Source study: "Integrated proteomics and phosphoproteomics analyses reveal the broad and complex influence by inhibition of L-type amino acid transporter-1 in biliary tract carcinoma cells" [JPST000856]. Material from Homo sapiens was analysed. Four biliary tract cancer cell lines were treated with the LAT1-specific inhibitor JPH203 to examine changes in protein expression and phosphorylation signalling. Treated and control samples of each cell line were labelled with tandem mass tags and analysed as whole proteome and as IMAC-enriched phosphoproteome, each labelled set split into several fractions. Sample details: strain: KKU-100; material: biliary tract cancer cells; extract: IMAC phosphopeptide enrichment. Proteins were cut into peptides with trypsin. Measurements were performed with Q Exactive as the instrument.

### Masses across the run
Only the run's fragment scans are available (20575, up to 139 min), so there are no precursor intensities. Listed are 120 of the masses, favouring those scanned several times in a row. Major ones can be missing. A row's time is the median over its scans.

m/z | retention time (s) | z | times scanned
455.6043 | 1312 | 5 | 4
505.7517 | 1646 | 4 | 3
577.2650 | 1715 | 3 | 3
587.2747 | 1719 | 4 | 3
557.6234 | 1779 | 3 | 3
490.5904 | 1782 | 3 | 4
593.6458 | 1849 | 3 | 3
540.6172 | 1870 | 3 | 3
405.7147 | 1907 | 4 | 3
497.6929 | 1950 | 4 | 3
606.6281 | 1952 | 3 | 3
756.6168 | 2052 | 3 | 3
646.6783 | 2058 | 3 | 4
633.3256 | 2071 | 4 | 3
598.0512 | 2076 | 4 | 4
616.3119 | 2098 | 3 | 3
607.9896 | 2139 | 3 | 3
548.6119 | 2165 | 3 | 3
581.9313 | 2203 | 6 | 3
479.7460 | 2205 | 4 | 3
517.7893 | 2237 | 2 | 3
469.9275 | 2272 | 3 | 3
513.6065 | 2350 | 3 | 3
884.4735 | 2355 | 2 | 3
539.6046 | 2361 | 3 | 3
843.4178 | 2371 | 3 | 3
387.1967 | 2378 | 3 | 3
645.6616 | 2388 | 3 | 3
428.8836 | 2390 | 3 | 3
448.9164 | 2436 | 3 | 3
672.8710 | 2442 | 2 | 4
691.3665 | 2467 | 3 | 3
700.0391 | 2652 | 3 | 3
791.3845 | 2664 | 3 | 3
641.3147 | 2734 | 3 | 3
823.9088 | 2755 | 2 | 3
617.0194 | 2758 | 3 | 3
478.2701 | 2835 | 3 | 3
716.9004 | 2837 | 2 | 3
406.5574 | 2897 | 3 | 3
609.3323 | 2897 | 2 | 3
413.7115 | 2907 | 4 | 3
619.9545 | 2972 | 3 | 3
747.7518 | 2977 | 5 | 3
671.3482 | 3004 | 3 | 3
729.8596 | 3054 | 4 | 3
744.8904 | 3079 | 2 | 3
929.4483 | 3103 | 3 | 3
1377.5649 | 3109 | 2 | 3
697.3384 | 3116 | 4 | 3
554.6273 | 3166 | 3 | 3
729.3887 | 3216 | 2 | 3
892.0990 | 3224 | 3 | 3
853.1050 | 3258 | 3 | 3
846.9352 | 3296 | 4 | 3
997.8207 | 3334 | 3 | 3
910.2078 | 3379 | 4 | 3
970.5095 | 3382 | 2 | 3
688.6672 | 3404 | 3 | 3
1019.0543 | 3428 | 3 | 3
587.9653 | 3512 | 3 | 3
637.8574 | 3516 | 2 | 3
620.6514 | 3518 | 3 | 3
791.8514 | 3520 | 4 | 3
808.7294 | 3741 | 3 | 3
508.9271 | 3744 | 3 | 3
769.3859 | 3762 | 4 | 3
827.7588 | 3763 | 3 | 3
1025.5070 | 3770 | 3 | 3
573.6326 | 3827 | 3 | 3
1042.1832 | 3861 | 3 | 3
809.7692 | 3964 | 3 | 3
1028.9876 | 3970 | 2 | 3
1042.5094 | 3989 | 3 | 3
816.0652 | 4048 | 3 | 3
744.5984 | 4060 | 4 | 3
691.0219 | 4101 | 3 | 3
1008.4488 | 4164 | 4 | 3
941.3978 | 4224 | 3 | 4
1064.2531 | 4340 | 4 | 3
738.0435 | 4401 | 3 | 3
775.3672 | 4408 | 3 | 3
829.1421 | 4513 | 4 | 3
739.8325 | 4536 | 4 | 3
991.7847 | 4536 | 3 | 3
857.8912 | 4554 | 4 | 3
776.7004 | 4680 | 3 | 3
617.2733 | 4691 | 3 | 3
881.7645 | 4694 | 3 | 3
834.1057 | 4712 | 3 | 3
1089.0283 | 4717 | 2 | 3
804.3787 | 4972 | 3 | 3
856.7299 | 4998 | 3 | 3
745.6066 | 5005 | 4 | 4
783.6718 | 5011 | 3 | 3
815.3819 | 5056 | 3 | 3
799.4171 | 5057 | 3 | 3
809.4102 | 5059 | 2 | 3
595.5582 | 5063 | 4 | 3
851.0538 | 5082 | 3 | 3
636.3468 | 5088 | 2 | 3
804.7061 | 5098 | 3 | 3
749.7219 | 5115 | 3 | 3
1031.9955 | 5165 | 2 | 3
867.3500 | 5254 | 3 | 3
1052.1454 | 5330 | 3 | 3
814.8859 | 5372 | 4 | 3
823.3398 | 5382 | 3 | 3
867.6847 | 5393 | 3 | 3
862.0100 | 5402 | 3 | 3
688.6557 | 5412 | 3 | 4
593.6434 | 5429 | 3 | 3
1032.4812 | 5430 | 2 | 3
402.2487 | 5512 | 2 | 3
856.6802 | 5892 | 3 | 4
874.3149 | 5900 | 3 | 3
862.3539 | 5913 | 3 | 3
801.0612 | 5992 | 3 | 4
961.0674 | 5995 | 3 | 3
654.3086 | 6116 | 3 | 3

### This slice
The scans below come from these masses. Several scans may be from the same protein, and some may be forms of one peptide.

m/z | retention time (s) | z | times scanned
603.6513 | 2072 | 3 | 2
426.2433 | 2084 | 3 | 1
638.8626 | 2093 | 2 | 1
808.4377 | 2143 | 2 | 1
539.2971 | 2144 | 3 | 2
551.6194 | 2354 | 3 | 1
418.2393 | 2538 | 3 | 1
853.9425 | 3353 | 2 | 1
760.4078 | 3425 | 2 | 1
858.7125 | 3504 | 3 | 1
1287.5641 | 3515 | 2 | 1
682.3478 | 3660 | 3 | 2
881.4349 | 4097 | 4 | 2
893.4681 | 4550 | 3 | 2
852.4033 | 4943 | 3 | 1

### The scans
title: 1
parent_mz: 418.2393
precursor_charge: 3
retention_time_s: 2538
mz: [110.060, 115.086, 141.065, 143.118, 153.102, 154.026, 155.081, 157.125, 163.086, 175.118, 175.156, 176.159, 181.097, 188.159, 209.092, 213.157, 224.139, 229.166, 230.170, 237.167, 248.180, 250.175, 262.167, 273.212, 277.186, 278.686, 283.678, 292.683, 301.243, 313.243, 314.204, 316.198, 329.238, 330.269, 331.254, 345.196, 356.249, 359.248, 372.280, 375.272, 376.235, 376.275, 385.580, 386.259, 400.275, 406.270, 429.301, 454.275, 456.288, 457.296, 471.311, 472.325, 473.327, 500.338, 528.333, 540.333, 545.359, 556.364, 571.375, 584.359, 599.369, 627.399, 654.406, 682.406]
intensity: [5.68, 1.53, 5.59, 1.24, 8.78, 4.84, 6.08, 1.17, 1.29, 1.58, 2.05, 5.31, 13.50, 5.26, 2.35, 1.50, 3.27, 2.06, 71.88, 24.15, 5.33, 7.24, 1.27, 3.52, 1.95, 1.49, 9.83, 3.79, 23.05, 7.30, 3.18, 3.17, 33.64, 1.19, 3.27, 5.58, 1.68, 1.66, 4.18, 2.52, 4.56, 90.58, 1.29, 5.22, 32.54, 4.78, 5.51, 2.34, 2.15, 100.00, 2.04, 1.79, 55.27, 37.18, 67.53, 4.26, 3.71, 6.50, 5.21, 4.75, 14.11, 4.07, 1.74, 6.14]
Peptide call: (tmt)-VAGAAT(ph)PK(tmt)
Probability correct: 99%
Ions assigned: 230.170 = tag ion, 237.167 = y2 2+, 278.686 = y3-H3PO4 2+, 301.243 = a1, 314.204 = y4-H3PO4 2+, 329.238 = b1, 359.248 = y1-NH3, 372.280 = a2, 376.275 = y1, 385.580 = parent-H3PO4 3+, 400.275 = b2, 429.301 = a3, 457.296 = b3, 473.327 = y2, 500.338 = a4, 528.333 = b4, 556.364 = y3-H3PO4, 571.375 = a5, 599.369 = b5, 627.399 = y4-H3PO4, 682.406 = b6-H3PO4

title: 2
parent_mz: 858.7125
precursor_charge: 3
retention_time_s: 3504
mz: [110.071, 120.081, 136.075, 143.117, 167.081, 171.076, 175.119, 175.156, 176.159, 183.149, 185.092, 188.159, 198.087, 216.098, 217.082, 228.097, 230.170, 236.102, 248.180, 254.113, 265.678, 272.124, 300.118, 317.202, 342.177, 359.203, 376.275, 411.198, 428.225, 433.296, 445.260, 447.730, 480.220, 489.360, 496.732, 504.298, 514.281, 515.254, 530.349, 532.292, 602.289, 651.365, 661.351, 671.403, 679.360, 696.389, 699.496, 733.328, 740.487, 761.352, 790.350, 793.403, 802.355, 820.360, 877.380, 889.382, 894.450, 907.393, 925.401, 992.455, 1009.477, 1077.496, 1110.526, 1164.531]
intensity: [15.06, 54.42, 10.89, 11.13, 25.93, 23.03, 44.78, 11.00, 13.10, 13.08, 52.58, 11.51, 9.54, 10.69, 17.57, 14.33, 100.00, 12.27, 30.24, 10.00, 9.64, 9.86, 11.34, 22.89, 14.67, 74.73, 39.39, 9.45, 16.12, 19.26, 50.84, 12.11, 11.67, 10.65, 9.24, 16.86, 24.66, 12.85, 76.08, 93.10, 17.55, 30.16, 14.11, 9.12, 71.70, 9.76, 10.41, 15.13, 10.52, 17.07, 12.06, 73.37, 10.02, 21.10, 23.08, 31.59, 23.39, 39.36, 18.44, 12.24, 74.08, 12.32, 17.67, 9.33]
Peptide call: (tmt)-SQSFNTDTTTSGISSMSSS(ph)PSR
Probability correct: 95%
Ions assigned: 120.081 = F immonium, 167.081 = int PS-H2O, 175.119 = y1, 185.092 = int PS, 198.087 = int QS-H2O, 216.098 = int QS, 217.082 = int TD, 230.170 = tag ion, 317.202 = b1, 342.177 = y3-NH3, 359.203 = y3, 428.225 = y4-H3PO4, 445.260 = b2, 504.298 = a3, 514.281 = b3-H2O, 515.254 = y5-H3PO4, 532.292 = b3, 602.289 = y6-H3PO4, 651.365 = a4, 661.351 = b4-H2O, 679.360 = b4, 733.328 = y7-H3PO4, 793.403 = b5, 820.360 = y8-H3PO4, 894.450 = b6, 907.393 = y9-H3PO4, 992.455 = b7-NH3, 1009.477 = b7, 1077.496 = y11-H3PO4, 1110.526 = b8, 1164.531 = y12-H3PO4

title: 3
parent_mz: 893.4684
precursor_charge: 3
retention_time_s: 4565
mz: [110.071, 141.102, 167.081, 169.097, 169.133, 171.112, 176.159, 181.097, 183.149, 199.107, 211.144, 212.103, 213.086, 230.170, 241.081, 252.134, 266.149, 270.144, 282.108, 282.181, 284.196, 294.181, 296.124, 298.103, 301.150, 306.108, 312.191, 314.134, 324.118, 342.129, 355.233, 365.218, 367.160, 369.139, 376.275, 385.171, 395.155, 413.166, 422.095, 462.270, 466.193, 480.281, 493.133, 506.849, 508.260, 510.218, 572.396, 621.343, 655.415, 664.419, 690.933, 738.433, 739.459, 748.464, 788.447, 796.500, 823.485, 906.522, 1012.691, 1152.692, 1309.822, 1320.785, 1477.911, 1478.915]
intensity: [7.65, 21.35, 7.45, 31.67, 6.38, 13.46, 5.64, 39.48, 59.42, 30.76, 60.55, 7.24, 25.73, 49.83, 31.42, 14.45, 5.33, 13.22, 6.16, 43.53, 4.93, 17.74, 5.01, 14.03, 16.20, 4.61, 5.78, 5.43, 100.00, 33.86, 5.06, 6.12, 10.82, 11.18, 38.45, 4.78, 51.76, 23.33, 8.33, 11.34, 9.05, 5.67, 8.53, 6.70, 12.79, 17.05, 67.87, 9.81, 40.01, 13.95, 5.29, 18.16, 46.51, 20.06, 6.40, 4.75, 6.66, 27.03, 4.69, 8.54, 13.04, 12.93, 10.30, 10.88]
Peptide call: (ac)-S(ph)ETAPLAPTIPAPAEK(tmt)T(ph)PVK(tmt)
Probability correct: 90%
Other candidates: (ac)-SET(ph)APLAPTIPAPAEK(tmt)T(ph)PVK(tmt) [5%]
Ions assigned (first sequence): 230.170 = tag ion, 241.081 = b2-H3PO4, 252.134 = int TAP-H2O, 266.149 = int PAP, 270.144 = int TAP, 282.181 = int APL, 294.181 = int PTI-H2O, 312.191 = int PTI, 342.129 = b3-H3PO4, 376.275 = y1, 413.166 = b4-H3PO4, 422.095 = b3-H2O, 480.281 = int PLAPT, 493.133 = b4-H2O, 506.849 = y5-H3PO4 2+, 510.218 = b5-H3PO4, 572.396 = y3, 655.415 = y8-H3PO4 2+, 690.933 = y9-H3PO4 2+, 739.459 = y10-H3PO4 2+, 788.447 = y10 2+, 823.485 = int PAPAEK(tmt), 1012.691 = y5-H3PO4, 1309.822 = y8-H3PO4, 1477.911 = y10-H3PO4, 1478.915 = y10-H3PO4 isotope

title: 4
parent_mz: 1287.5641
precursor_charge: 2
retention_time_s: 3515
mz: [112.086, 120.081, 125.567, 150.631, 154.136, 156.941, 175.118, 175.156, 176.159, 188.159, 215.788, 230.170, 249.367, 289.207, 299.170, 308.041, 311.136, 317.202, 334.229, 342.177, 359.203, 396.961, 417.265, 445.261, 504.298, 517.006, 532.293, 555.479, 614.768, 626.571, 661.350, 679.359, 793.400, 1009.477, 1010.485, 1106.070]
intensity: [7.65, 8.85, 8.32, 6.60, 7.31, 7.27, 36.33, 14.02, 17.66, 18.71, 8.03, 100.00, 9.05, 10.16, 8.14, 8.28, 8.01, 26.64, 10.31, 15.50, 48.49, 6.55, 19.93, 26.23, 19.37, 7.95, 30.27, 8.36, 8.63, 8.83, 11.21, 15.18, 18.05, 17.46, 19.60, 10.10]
Peptide call: (tmt)-SQSFNTDTTTSGISSMSSS(ph)PSR
Probability correct: 35%
Other candidates: (tmt)-SQSFNTDTTTSGISS(ph)MSSSPSR [10%]; (tmt)-SQSFNTDTTTSGIS(ph)SMSSSPSR [5%]; (tmt)-SQSFNTDTTTS(ph)GISSMSSSPSR [5%]; something unlisted [45%]
Ions assigned (first sequence): 112.086 = R-NH3 immonium, 120.081 = F immonium, 175.118 = y1, 230.170 = tag ion, 289.207 = a1, 317.202 = b1, 342.177 = y3-NH3, 359.203 = y3, 417.265 = a2, 445.261 = b2, 504.298 = a3, 532.293 = b3, 661.350 = b4-H2O, 679.359 = b4, 793.400 = b5, 1009.477 = b7, 1010.485 = b7 isotope

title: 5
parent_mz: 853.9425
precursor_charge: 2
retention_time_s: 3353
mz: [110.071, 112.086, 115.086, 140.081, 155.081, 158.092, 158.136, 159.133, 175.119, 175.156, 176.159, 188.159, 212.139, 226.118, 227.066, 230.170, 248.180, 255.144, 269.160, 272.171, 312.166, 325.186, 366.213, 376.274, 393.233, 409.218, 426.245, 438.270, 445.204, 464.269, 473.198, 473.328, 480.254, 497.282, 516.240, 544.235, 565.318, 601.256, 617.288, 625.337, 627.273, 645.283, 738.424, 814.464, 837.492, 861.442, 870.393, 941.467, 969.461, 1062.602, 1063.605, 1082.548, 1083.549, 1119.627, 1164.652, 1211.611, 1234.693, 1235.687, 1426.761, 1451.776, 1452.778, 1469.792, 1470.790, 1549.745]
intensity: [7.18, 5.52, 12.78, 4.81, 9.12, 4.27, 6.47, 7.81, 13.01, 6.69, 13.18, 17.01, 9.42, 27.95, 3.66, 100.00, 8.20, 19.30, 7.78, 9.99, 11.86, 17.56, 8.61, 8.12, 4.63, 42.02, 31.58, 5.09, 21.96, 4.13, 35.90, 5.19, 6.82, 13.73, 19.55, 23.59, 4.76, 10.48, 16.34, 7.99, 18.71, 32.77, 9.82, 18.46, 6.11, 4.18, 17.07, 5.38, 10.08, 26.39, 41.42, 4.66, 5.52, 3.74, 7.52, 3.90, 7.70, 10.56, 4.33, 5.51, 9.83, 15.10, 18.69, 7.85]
Peptide call: (tmt)-Y(ph)ATPQVIQAPGPR
Probability correct: 98%
Ions assigned: 112.086 = R-NH3 immonium, 155.081 = int PG, 158.092 = y1-NH3, 175.119 = y1, 226.118 = int PQ, 230.170 = tag ion, 255.144 = y2-NH3, 272.171 = y2, 312.166 = y3-NH3, 325.186 = int PQV, 409.218 = y4-NH3, 426.245 = y4, 438.270 = int PQVI, 445.204 = a1, 473.198 = b1, 480.254 = y5-NH3, 497.282 = y5, 516.240 = a2, 544.235 = b2, 617.288 = a3, 625.337 = y6, 627.273 = b3-H2O, 645.283 = b3, 738.424 = y7, 837.492 = y8, 870.393 = b5, 941.467 = a6, 969.461 = b6, 1062.602 = y10, 1082.548 = b7, 1083.549 = b7 isotope, 1234.693 = y12, 1235.687 = y12 isotope

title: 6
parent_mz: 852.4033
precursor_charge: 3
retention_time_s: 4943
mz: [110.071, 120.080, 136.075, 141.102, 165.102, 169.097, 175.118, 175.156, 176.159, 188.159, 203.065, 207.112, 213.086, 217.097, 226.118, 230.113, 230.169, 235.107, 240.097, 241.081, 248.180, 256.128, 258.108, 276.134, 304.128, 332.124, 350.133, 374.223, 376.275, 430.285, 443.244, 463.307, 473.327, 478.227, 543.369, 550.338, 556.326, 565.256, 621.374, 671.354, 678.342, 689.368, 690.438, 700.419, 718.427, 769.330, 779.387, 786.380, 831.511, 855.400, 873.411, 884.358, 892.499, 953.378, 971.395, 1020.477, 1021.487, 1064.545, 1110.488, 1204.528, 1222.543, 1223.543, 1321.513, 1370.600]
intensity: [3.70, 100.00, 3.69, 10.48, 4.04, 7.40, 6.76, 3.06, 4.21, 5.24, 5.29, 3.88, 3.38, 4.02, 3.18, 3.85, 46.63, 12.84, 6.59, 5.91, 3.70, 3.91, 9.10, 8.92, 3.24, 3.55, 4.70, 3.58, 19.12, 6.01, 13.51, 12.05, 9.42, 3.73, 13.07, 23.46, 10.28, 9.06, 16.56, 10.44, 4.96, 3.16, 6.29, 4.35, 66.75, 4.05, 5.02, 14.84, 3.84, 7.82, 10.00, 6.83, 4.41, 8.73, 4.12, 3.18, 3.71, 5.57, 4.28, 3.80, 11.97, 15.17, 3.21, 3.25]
Peptide call: (tmt)-SGS(ph)LDDSFSDFQELPASSK(tmt)
Probability correct: 98%
Ions assigned: 120.080 = F immonium, 141.102 = int PA-CO, 169.097 = int PA, 203.065 = int DS, 207.112 = int SF-CO, 217.097 = int SF-H2O, 230.113 = int QE-CO, 230.169 = tag ion, 235.107 = int SF, 240.097 = int QE-H2O, 256.128 = int PAS, 258.108 = int QE, 276.134 = int FQ, 332.124 = int DSF-H2O, 350.133 = int DSF, 374.223 = b2, 376.275 = y1, 443.244 = b3-H3PO4, 463.307 = y2, 550.338 = y3, 556.326 = b4-H3PO4, 621.374 = y4, 671.354 = b5-H3PO4, 700.419 = y5-H2O, 718.427 = y5, 769.330 = b5, 786.380 = b6-H3PO4, 831.511 = y6, 873.411 = b7-H3PO4, 884.358 = b6, 953.378 = b7-H2O, 971.395 = b7, 1020.477 = b8-H3PO4, 1021.487 = b8-H3PO4 isotope, 1222.543 = b10-H3PO4, 1223.543 = b10-H3PO4 isotope

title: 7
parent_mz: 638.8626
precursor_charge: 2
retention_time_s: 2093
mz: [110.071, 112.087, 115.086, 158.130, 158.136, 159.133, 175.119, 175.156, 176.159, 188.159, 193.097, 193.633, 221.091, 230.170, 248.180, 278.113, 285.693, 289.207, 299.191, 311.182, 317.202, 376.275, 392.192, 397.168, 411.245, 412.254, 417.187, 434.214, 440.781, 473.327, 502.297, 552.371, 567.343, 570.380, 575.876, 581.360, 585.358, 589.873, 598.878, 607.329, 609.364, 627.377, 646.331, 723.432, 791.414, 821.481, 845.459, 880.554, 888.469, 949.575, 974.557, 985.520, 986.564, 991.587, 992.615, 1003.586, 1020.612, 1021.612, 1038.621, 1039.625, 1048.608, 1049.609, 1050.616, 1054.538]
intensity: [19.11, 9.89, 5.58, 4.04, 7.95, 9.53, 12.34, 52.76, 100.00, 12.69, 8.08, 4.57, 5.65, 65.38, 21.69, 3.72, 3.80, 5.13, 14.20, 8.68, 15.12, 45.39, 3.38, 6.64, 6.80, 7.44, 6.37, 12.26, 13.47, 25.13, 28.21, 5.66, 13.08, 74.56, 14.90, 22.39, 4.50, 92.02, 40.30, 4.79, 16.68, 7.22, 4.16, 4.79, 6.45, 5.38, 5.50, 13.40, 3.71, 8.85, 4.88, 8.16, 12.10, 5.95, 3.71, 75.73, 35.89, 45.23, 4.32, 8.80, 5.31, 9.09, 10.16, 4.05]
Peptide call: (tmt)-S(ph)PGRPPK(tmt)
Probability correct: 98%
Ions assigned: 112.087 = R-NH3 immonium, 230.170 = tag ion, 311.182 = int PGR, 376.275 = y1, 397.168 = b1, 440.781 = y6 2+, 473.327 = y2, 552.371 = y3-H2O, 570.380 = y3, 589.873 = parent-H3PO4 2+, 609.364 = b4-H3PO4, 880.554 = y6

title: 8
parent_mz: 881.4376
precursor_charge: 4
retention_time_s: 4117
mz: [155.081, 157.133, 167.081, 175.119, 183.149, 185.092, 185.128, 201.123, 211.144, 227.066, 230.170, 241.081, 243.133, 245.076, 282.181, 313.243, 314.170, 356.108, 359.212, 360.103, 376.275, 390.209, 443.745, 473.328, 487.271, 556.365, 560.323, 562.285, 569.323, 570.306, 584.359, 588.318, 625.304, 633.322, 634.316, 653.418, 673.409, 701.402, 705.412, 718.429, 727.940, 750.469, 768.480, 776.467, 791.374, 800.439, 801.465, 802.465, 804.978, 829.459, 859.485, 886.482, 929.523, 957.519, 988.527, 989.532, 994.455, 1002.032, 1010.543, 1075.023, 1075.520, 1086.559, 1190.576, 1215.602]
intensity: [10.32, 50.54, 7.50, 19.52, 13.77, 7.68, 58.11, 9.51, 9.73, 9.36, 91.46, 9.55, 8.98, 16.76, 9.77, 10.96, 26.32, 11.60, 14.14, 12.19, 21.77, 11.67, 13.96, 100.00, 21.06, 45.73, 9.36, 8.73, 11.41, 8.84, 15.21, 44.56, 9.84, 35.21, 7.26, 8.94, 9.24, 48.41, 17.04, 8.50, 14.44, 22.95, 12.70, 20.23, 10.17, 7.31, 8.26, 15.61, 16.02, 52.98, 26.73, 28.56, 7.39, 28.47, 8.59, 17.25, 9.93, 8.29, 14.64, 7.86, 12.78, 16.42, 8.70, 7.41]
Peptide call: (tmt)-EQTLQGAEEDEDLEGPPSYK(tmt)PPT(ph)PK(tmt)
Probability correct: 80%
Other candidates: (tmt)-EQTLQGAEEDEDLEGPPS(ph)YK(tmt)PPTPK(tmt) [10%]
Ions assigned (first sequence): 155.081 = int GP, 167.081 = int PS-H2O, 185.092 = int PS, 227.066 = int ED-H2O, 230.170 = tag ion, 243.133 = int LE, 245.076 = int ED, 359.212 = b1, 360.103 = int DED, 376.275 = y1, 473.328 = y2, 487.271 = b2, 556.365 = y3-H3PO4, 560.323 = a3, 570.306 = b3-H2O, 588.318 = b3, 653.418 = y4-H3PO4, 673.409 = a4, 701.402 = b4, 705.412 = int PSYK(tmt), 727.940 = y9-H3PO4 2+, 750.469 = y5-H3PO4, 776.467 = y10-H3PO4 2+, 801.465 = a5, 802.465 = int PPSYK(tmt), 804.978 = y11-H3PO4 2+, 829.459 = b5, 886.482 = b6, 929.523 = a7, 957.519 = b7, 1086.559 = b8, 1215.602 = b9

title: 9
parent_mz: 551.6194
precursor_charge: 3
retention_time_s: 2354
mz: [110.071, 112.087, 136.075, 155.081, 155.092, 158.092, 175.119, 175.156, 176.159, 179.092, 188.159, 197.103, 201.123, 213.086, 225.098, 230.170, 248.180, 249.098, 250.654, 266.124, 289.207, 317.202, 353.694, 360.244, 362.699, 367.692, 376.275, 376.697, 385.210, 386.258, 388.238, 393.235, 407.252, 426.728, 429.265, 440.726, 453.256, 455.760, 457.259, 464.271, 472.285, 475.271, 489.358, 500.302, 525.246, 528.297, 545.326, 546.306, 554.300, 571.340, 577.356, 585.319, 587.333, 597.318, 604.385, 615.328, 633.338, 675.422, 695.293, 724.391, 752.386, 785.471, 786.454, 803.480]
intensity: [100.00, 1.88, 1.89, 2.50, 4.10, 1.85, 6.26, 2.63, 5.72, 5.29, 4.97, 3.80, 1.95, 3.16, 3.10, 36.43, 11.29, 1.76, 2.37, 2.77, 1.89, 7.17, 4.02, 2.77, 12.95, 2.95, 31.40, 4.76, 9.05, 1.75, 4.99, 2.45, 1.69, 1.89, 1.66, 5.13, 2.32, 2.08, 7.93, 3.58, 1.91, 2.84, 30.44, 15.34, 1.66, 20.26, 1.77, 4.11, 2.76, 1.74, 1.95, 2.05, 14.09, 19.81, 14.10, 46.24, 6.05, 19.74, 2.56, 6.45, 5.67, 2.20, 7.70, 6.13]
Peptide call: (tmt)-SASAS(ph)HQADIK(tmt)
Probability correct: 85%
Other candidates: (tmt)-SAS(ph)ASHQADIK(tmt) [15%]
Ions assigned (first sequence): 110.071 = H immonium, 230.170 = tag ion, 266.124 = int HQ, 289.207 = a1, 317.202 = b1, 360.244 = a2, 376.275 = y1, 376.697 = b6-H3PO4 2+, 388.238 = b2, 393.235 = y5-H2O 2+, 440.726 = b7-H3PO4 2+, 457.259 = b3-H2O, 475.271 = b3, 489.358 = y2, 528.297 = b4-H2O, 546.306 = b4, 604.385 = y3, 615.328 = b5-H3PO4, 675.422 = y4, 695.293 = b5-H2O, 752.386 = b6-H3PO4, 785.471 = y5-H2O, 786.454 = y5-NH3, 803.480 = y5

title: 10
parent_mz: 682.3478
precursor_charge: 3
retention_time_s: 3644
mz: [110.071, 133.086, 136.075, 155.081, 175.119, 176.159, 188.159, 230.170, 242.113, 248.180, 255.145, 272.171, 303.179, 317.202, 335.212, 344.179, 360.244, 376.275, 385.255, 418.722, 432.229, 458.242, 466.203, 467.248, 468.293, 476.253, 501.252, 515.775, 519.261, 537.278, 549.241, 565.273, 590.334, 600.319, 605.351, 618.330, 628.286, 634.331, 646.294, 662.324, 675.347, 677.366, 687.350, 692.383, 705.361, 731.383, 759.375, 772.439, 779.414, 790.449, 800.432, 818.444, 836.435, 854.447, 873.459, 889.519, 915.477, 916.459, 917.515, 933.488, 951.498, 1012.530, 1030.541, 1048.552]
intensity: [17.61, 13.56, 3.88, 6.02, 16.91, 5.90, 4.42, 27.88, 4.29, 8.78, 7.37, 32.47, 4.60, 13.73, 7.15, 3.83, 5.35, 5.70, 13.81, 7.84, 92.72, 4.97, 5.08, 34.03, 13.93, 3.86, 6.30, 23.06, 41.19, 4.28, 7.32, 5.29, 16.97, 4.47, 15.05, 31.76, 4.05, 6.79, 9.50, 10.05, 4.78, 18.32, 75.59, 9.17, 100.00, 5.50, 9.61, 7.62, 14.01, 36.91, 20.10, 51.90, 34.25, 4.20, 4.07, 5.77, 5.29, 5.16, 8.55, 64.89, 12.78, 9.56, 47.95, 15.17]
Peptide call: (tmt)-SNSVSLVPPGSSHT(ph)LPR at M+1
Probability correct: 40%
Other candidates: (tmt)-SN(deam)S(ph)VSLVPPGSSHTLPR [30%]; something unlisted [30%]
Ions assigned (first sequence): 110.071 = H immonium, 155.081 = int PG, 175.119 = y1, 230.170 = tag ion, 242.113 = int PGS, 255.145 = y2-NH3, 272.171 = y2, 303.179 = y5-H3PO4 2+, 317.202 = b1, 385.255 = y3, 418.722 = y8-H3PO4 2+, 466.203 = int PGSSH, 467.248 = y9-H3PO4 2+, 468.293 = y4-H3PO4, 501.252 = b3-NH3, 515.775 = y10-H3PO4 2+, 549.241 = y4-NH3, 600.319 = b4-NH3, 605.351 = y5-H3PO4, 662.324 = y12-NH3 2+, 687.350 = b5-NH3, 692.383 = y6-H3PO4, 705.361 = y13-H2O 2+, 731.383 = b13-NH3 2+, 779.414 = y7-H3PO4, 800.432 = b6-NH3, 836.435 = y8-H3PO4, 933.488 = y9-H3PO4, 1030.541 = y10-H3PO4

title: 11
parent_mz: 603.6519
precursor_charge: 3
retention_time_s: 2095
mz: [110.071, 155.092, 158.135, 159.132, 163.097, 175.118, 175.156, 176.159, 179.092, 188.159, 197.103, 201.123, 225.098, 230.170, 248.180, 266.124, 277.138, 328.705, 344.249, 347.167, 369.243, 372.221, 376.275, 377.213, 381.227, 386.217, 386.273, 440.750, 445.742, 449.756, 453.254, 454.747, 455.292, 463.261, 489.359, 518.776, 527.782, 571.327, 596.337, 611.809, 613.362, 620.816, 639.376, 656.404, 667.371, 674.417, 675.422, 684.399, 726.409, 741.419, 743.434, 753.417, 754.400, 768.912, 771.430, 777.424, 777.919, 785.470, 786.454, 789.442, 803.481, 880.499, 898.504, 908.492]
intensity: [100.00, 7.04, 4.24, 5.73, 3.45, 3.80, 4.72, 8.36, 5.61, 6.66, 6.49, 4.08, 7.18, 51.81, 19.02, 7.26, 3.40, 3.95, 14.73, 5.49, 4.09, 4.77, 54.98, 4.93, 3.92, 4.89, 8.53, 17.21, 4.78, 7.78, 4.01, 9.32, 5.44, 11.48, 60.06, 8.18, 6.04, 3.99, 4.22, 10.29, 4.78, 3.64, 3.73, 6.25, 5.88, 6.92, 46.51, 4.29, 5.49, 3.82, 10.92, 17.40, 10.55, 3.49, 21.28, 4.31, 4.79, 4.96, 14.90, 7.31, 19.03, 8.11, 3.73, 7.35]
Compared with scan 9, the neutral mass is about 156.10 Da heavier. Shared peaks include that scan's y1, y2, y4 and y5.
Peptide call: (tmt)-RS(ph)ASASHQADIK(tmt)
Probability correct: 75%
Other candidates: (tmt)-RSAS(ph)ASHQADIK(tmt) [15%]; (tmt)-RSASAS(ph)HQADIK(tmt) [5%]
Ions assigned (first sequence): 110.071 = H immonium, 197.103 = int SH-CO, 225.098 = int SH, 230.170 = tag ion, 266.124 = int HQ, 277.138 = b2 2+, 347.167 = b4-H2O 2+, 376.275 = y1, 386.217 = b6-H3PO4 2+, 386.273 = b1, 454.747 = b7-H3PO4 2+, 455.292 = b2-H3PO4, 489.359 = y2, 518.776 = b8-H3PO4 2+, 611.809 = b10-H3PO4 2+, 613.362 = b4-H3PO4, 675.422 = y4, 684.399 = b5-H3PO4, 771.430 = b6-H3PO4, 785.470 = y5-H2O, 786.454 = y5-NH3, 803.481 = y5, 908.492 = b7-H3PO4

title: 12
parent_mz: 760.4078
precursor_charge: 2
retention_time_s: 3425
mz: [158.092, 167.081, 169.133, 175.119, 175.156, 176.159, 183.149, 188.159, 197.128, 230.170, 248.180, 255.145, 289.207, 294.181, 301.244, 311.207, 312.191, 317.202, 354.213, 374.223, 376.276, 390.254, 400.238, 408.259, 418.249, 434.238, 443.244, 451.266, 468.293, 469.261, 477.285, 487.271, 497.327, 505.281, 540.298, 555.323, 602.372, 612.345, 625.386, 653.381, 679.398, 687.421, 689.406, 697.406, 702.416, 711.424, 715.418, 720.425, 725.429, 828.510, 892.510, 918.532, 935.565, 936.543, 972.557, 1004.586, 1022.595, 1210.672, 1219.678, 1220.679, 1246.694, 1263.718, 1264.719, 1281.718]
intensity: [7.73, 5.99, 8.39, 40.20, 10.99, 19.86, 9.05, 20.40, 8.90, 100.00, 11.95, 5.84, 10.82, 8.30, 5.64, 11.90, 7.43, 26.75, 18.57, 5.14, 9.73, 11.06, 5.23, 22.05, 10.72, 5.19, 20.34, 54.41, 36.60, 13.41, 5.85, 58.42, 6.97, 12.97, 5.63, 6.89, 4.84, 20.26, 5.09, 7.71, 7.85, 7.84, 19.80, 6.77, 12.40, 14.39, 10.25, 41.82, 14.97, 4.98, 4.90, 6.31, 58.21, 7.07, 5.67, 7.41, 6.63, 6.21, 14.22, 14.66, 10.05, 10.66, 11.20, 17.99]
Peptide call: (tmt)-STS(ph)PIIGSPPVR
Probability correct: 95%
Ions assigned: 158.092 = y1-NH3, 169.133 = int PV-CO, 175.119 = y1, 197.128 = int PV, 230.170 = tag ion, 289.207 = a1, 294.181 = int PPV, 317.202 = b1, 354.213 = y3-NH3, 390.254 = a2, 400.238 = b2-H2O, 418.249 = b2, 451.266 = y4-NH3, 468.293 = y4, 487.271 = b3-H3PO4, 555.323 = y5, 612.345 = y6, 697.406 = b5-H3PO4, 711.424 = parent-H3PO4 2+, 725.429 = y7, 918.532 = y9-NH3, 935.565 = y9, 1004.586 = y10-H3PO4

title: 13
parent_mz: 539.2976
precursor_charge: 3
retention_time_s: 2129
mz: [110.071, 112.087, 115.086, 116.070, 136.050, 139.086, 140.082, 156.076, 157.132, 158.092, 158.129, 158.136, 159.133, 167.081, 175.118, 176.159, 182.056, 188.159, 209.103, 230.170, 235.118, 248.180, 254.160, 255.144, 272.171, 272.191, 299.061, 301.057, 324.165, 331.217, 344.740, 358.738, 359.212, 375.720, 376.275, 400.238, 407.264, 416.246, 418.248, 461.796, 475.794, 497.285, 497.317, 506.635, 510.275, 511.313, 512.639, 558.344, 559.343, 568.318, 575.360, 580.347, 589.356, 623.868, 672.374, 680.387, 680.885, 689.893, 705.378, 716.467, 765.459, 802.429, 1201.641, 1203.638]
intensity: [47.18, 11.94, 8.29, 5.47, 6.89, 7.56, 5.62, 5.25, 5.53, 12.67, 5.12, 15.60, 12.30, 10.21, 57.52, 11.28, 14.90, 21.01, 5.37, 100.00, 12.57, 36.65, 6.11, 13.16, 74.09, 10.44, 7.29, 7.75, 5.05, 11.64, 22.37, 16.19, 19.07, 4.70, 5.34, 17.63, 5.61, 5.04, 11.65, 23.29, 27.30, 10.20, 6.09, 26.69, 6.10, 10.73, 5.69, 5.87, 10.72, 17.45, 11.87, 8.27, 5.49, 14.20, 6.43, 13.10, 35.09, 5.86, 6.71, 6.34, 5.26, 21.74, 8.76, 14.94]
Peptide call: (tmt)-EK(tmt)PHAGVS(ph)PR
Probability correct: 99%
Ions assigned: 110.071 = H immonium, 112.087 = R-NH3 immonium, 158.092 = y1-NH3, 175.118 = y1, 209.103 = int HA, 230.170 = tag ion, 235.118 = int PH, 254.160 = y2-H2O, 255.144 = y2-NH3, 272.171 = y2, 331.217 = a1, 358.738 = b2 2+, 359.212 = b1, 407.264 = b3 2+, 475.794 = b4 2+, 497.285 = y5-H3PO4, 506.635 = parent-H3PO4 3+, 511.313 = b5 2+, 568.318 = y6-H3PO4, 580.347 = b7-H2O 2+, 589.356 = b7 2+, 623.868 = b8-H3PO4 2+, 705.378 = y7-H3PO4, 716.467 = b2, 802.429 = y8-H3PO4

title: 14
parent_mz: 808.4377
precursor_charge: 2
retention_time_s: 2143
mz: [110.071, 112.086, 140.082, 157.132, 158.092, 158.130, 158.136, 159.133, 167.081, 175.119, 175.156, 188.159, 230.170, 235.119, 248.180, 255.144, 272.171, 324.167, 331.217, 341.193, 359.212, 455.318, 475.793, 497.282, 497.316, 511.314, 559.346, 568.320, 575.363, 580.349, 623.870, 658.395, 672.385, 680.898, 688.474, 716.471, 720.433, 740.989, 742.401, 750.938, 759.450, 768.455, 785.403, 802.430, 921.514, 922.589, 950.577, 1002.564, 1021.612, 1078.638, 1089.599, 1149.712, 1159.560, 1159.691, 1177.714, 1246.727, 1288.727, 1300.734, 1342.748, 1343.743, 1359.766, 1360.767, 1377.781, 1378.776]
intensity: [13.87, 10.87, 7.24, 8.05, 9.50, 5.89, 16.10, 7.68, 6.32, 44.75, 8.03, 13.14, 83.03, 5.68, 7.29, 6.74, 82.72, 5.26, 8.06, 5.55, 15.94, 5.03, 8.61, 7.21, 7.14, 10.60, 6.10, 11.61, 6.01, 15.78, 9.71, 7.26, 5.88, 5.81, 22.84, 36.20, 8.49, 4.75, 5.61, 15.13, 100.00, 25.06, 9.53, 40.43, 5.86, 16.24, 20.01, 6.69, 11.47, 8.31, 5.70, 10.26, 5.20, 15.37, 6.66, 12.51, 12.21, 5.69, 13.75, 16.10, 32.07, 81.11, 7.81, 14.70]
Same neutral mass as scan 13, in a different charge state and at about the same time. Recurring here: that scan's b1, b2, b5 2+, y1 and y2.
Peptide call: (tmt)-EK(tmt)PHAGVS(ph)PR
Probability correct: 99%
Ions assigned: 110.071 = H immonium, 112.086 = R-NH3 immonium, 158.092 = y1-NH3, 175.119 = y1, 230.170 = tag ion, 235.119 = int PH, 255.144 = y2-NH3, 272.171 = y2, 331.217 = a1, 341.193 = y3-H3PO4, 359.212 = b1, 455.318 = int K(tmt)P, 497.282 = y5-H3PO4, 511.314 = b5 2+, 568.320 = y6-H3PO4, 580.349 = b7-H2O 2+, 623.870 = b8-H3PO4 2+, 672.385 = b9-H3PO4 2+, 688.474 = a2, 716.471 = b2, 759.450 = parent-H3PO4 2+, 802.430 = y8-H3PO4, 922.589 = a4, 950.577 = b4, 1021.612 = b5, 1078.638 = b6, 1149.712 = a7, 1159.691 = b7-H2O, 1177.714 = b7, 1246.727 = b8-H3PO4

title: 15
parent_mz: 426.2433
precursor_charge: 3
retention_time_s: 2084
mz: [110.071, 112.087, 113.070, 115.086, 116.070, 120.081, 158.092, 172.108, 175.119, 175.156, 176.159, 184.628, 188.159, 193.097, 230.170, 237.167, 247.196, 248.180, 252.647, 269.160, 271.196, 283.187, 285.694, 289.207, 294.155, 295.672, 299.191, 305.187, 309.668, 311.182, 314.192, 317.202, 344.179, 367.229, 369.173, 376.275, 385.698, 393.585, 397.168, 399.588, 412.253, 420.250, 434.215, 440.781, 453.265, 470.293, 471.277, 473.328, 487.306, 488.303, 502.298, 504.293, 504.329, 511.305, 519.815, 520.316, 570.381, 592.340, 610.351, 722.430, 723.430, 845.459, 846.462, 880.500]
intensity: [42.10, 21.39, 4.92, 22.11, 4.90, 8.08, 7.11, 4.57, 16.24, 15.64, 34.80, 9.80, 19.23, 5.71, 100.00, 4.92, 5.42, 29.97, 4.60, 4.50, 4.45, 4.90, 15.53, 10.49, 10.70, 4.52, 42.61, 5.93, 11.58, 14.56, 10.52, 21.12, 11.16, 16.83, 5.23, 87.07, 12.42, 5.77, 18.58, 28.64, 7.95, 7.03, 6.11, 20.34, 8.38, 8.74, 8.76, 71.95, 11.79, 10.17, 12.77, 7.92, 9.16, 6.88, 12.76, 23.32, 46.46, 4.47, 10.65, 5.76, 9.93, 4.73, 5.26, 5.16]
Same neutral mass as scan 7, at another charge and at about the same time. The peaks in common include that scan's b1, y1, y2, y3 and y6 2+.
Peptide call: (tmt)-S(ph)PGRPPK(tmt)
Probability correct: 99%
Ions assigned: 112.087 = R-NH3 immonium, 230.170 = tag ion, 237.167 = y2 2+, 285.694 = y3 2+, 305.187 = b4-H3PO4 2+, 311.182 = int PGR, 369.173 = a1, 376.275 = y1, 393.585 = parent-H3PO4 3+, 397.168 = b1, 440.781 = y6 2+, 453.265 = b3-H3PO4, 473.328 = y2, 570.381 = y3

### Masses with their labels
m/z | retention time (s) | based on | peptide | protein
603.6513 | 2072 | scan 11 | (tmt)-RS(ph)ASASHQADIK(tmt) (site uncertain) | LBR
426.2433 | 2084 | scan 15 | (tmt)-S(ph)PGRPPK(tmt) | LBR
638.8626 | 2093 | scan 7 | (tmt)-S(ph)PGRPPK(tmt) | LBR
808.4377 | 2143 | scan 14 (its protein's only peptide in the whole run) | (tmt)-EK(tmt)PHAGVS(ph)PR | RSBN1 (rests on one peptide)
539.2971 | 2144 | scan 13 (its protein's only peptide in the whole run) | (tmt)-EK(tmt)PHAGVS(ph)PR | RSBN1 (rests on one peptide)
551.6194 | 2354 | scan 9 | (tmt)-SASAS(ph)HQADIK(tmt) (site uncertain) | LBR
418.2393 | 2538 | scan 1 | (tmt)-VAGAAT(ph)PK(tmt) | H1-3
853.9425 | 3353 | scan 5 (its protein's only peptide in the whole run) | (tmt)-Y(ph)ATPQVIQAPGPR | TNK2 (rests on one peptide)
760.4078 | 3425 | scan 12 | (tmt)-STS(ph)PIIGSPPVR | PATL1
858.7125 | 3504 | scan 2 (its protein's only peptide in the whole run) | (tmt)-SQSFNTDTTTSGISSMSSS(ph)PSR | RICTOR (rests on one peptide)
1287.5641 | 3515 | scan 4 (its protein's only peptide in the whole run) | (tmt)-SQSFNTDTTTSGISSMSSS(ph)PSR (only a guess) | RICTOR, if the peptide is right (rests on one peptide)
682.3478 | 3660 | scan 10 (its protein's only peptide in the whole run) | (tmt)-SNSVSLVPPGSSHT(ph)LPR at M+1 (only a guess) | RICTOR, if the peptide is right (rests on one peptide)
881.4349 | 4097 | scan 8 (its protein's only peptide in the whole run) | (tmt)-EQTLQGAEEDEDLEGPPSYK(tmt)PPT(ph)PK(tmt) (site uncertain) | NECTIN2 (rests on one peptide)
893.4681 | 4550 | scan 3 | (ac)-S(ph)ETAPLAPTIPAPAEK(tmt)T(ph)PVK(tmt) (site uncertain) | H1-3
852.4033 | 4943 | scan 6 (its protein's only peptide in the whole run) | (tmt)-SGS(ph)LDDSFSDFQELPASSK(tmt) | SYNRG (rests on one peptide)

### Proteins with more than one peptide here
- Scans 1 and 3: 2 peptides of Histone H1.3 (H1-3, P16402). These scans cover residues 2-21 and 142-149 of its 221 residues.
- Scans 7, 9, 11 and 15: 3 peptides of Delta(14)-sterol reductase LBR (LBR, Q14739). These scans cover residues 86-92 and 96-107 of its 615 residues.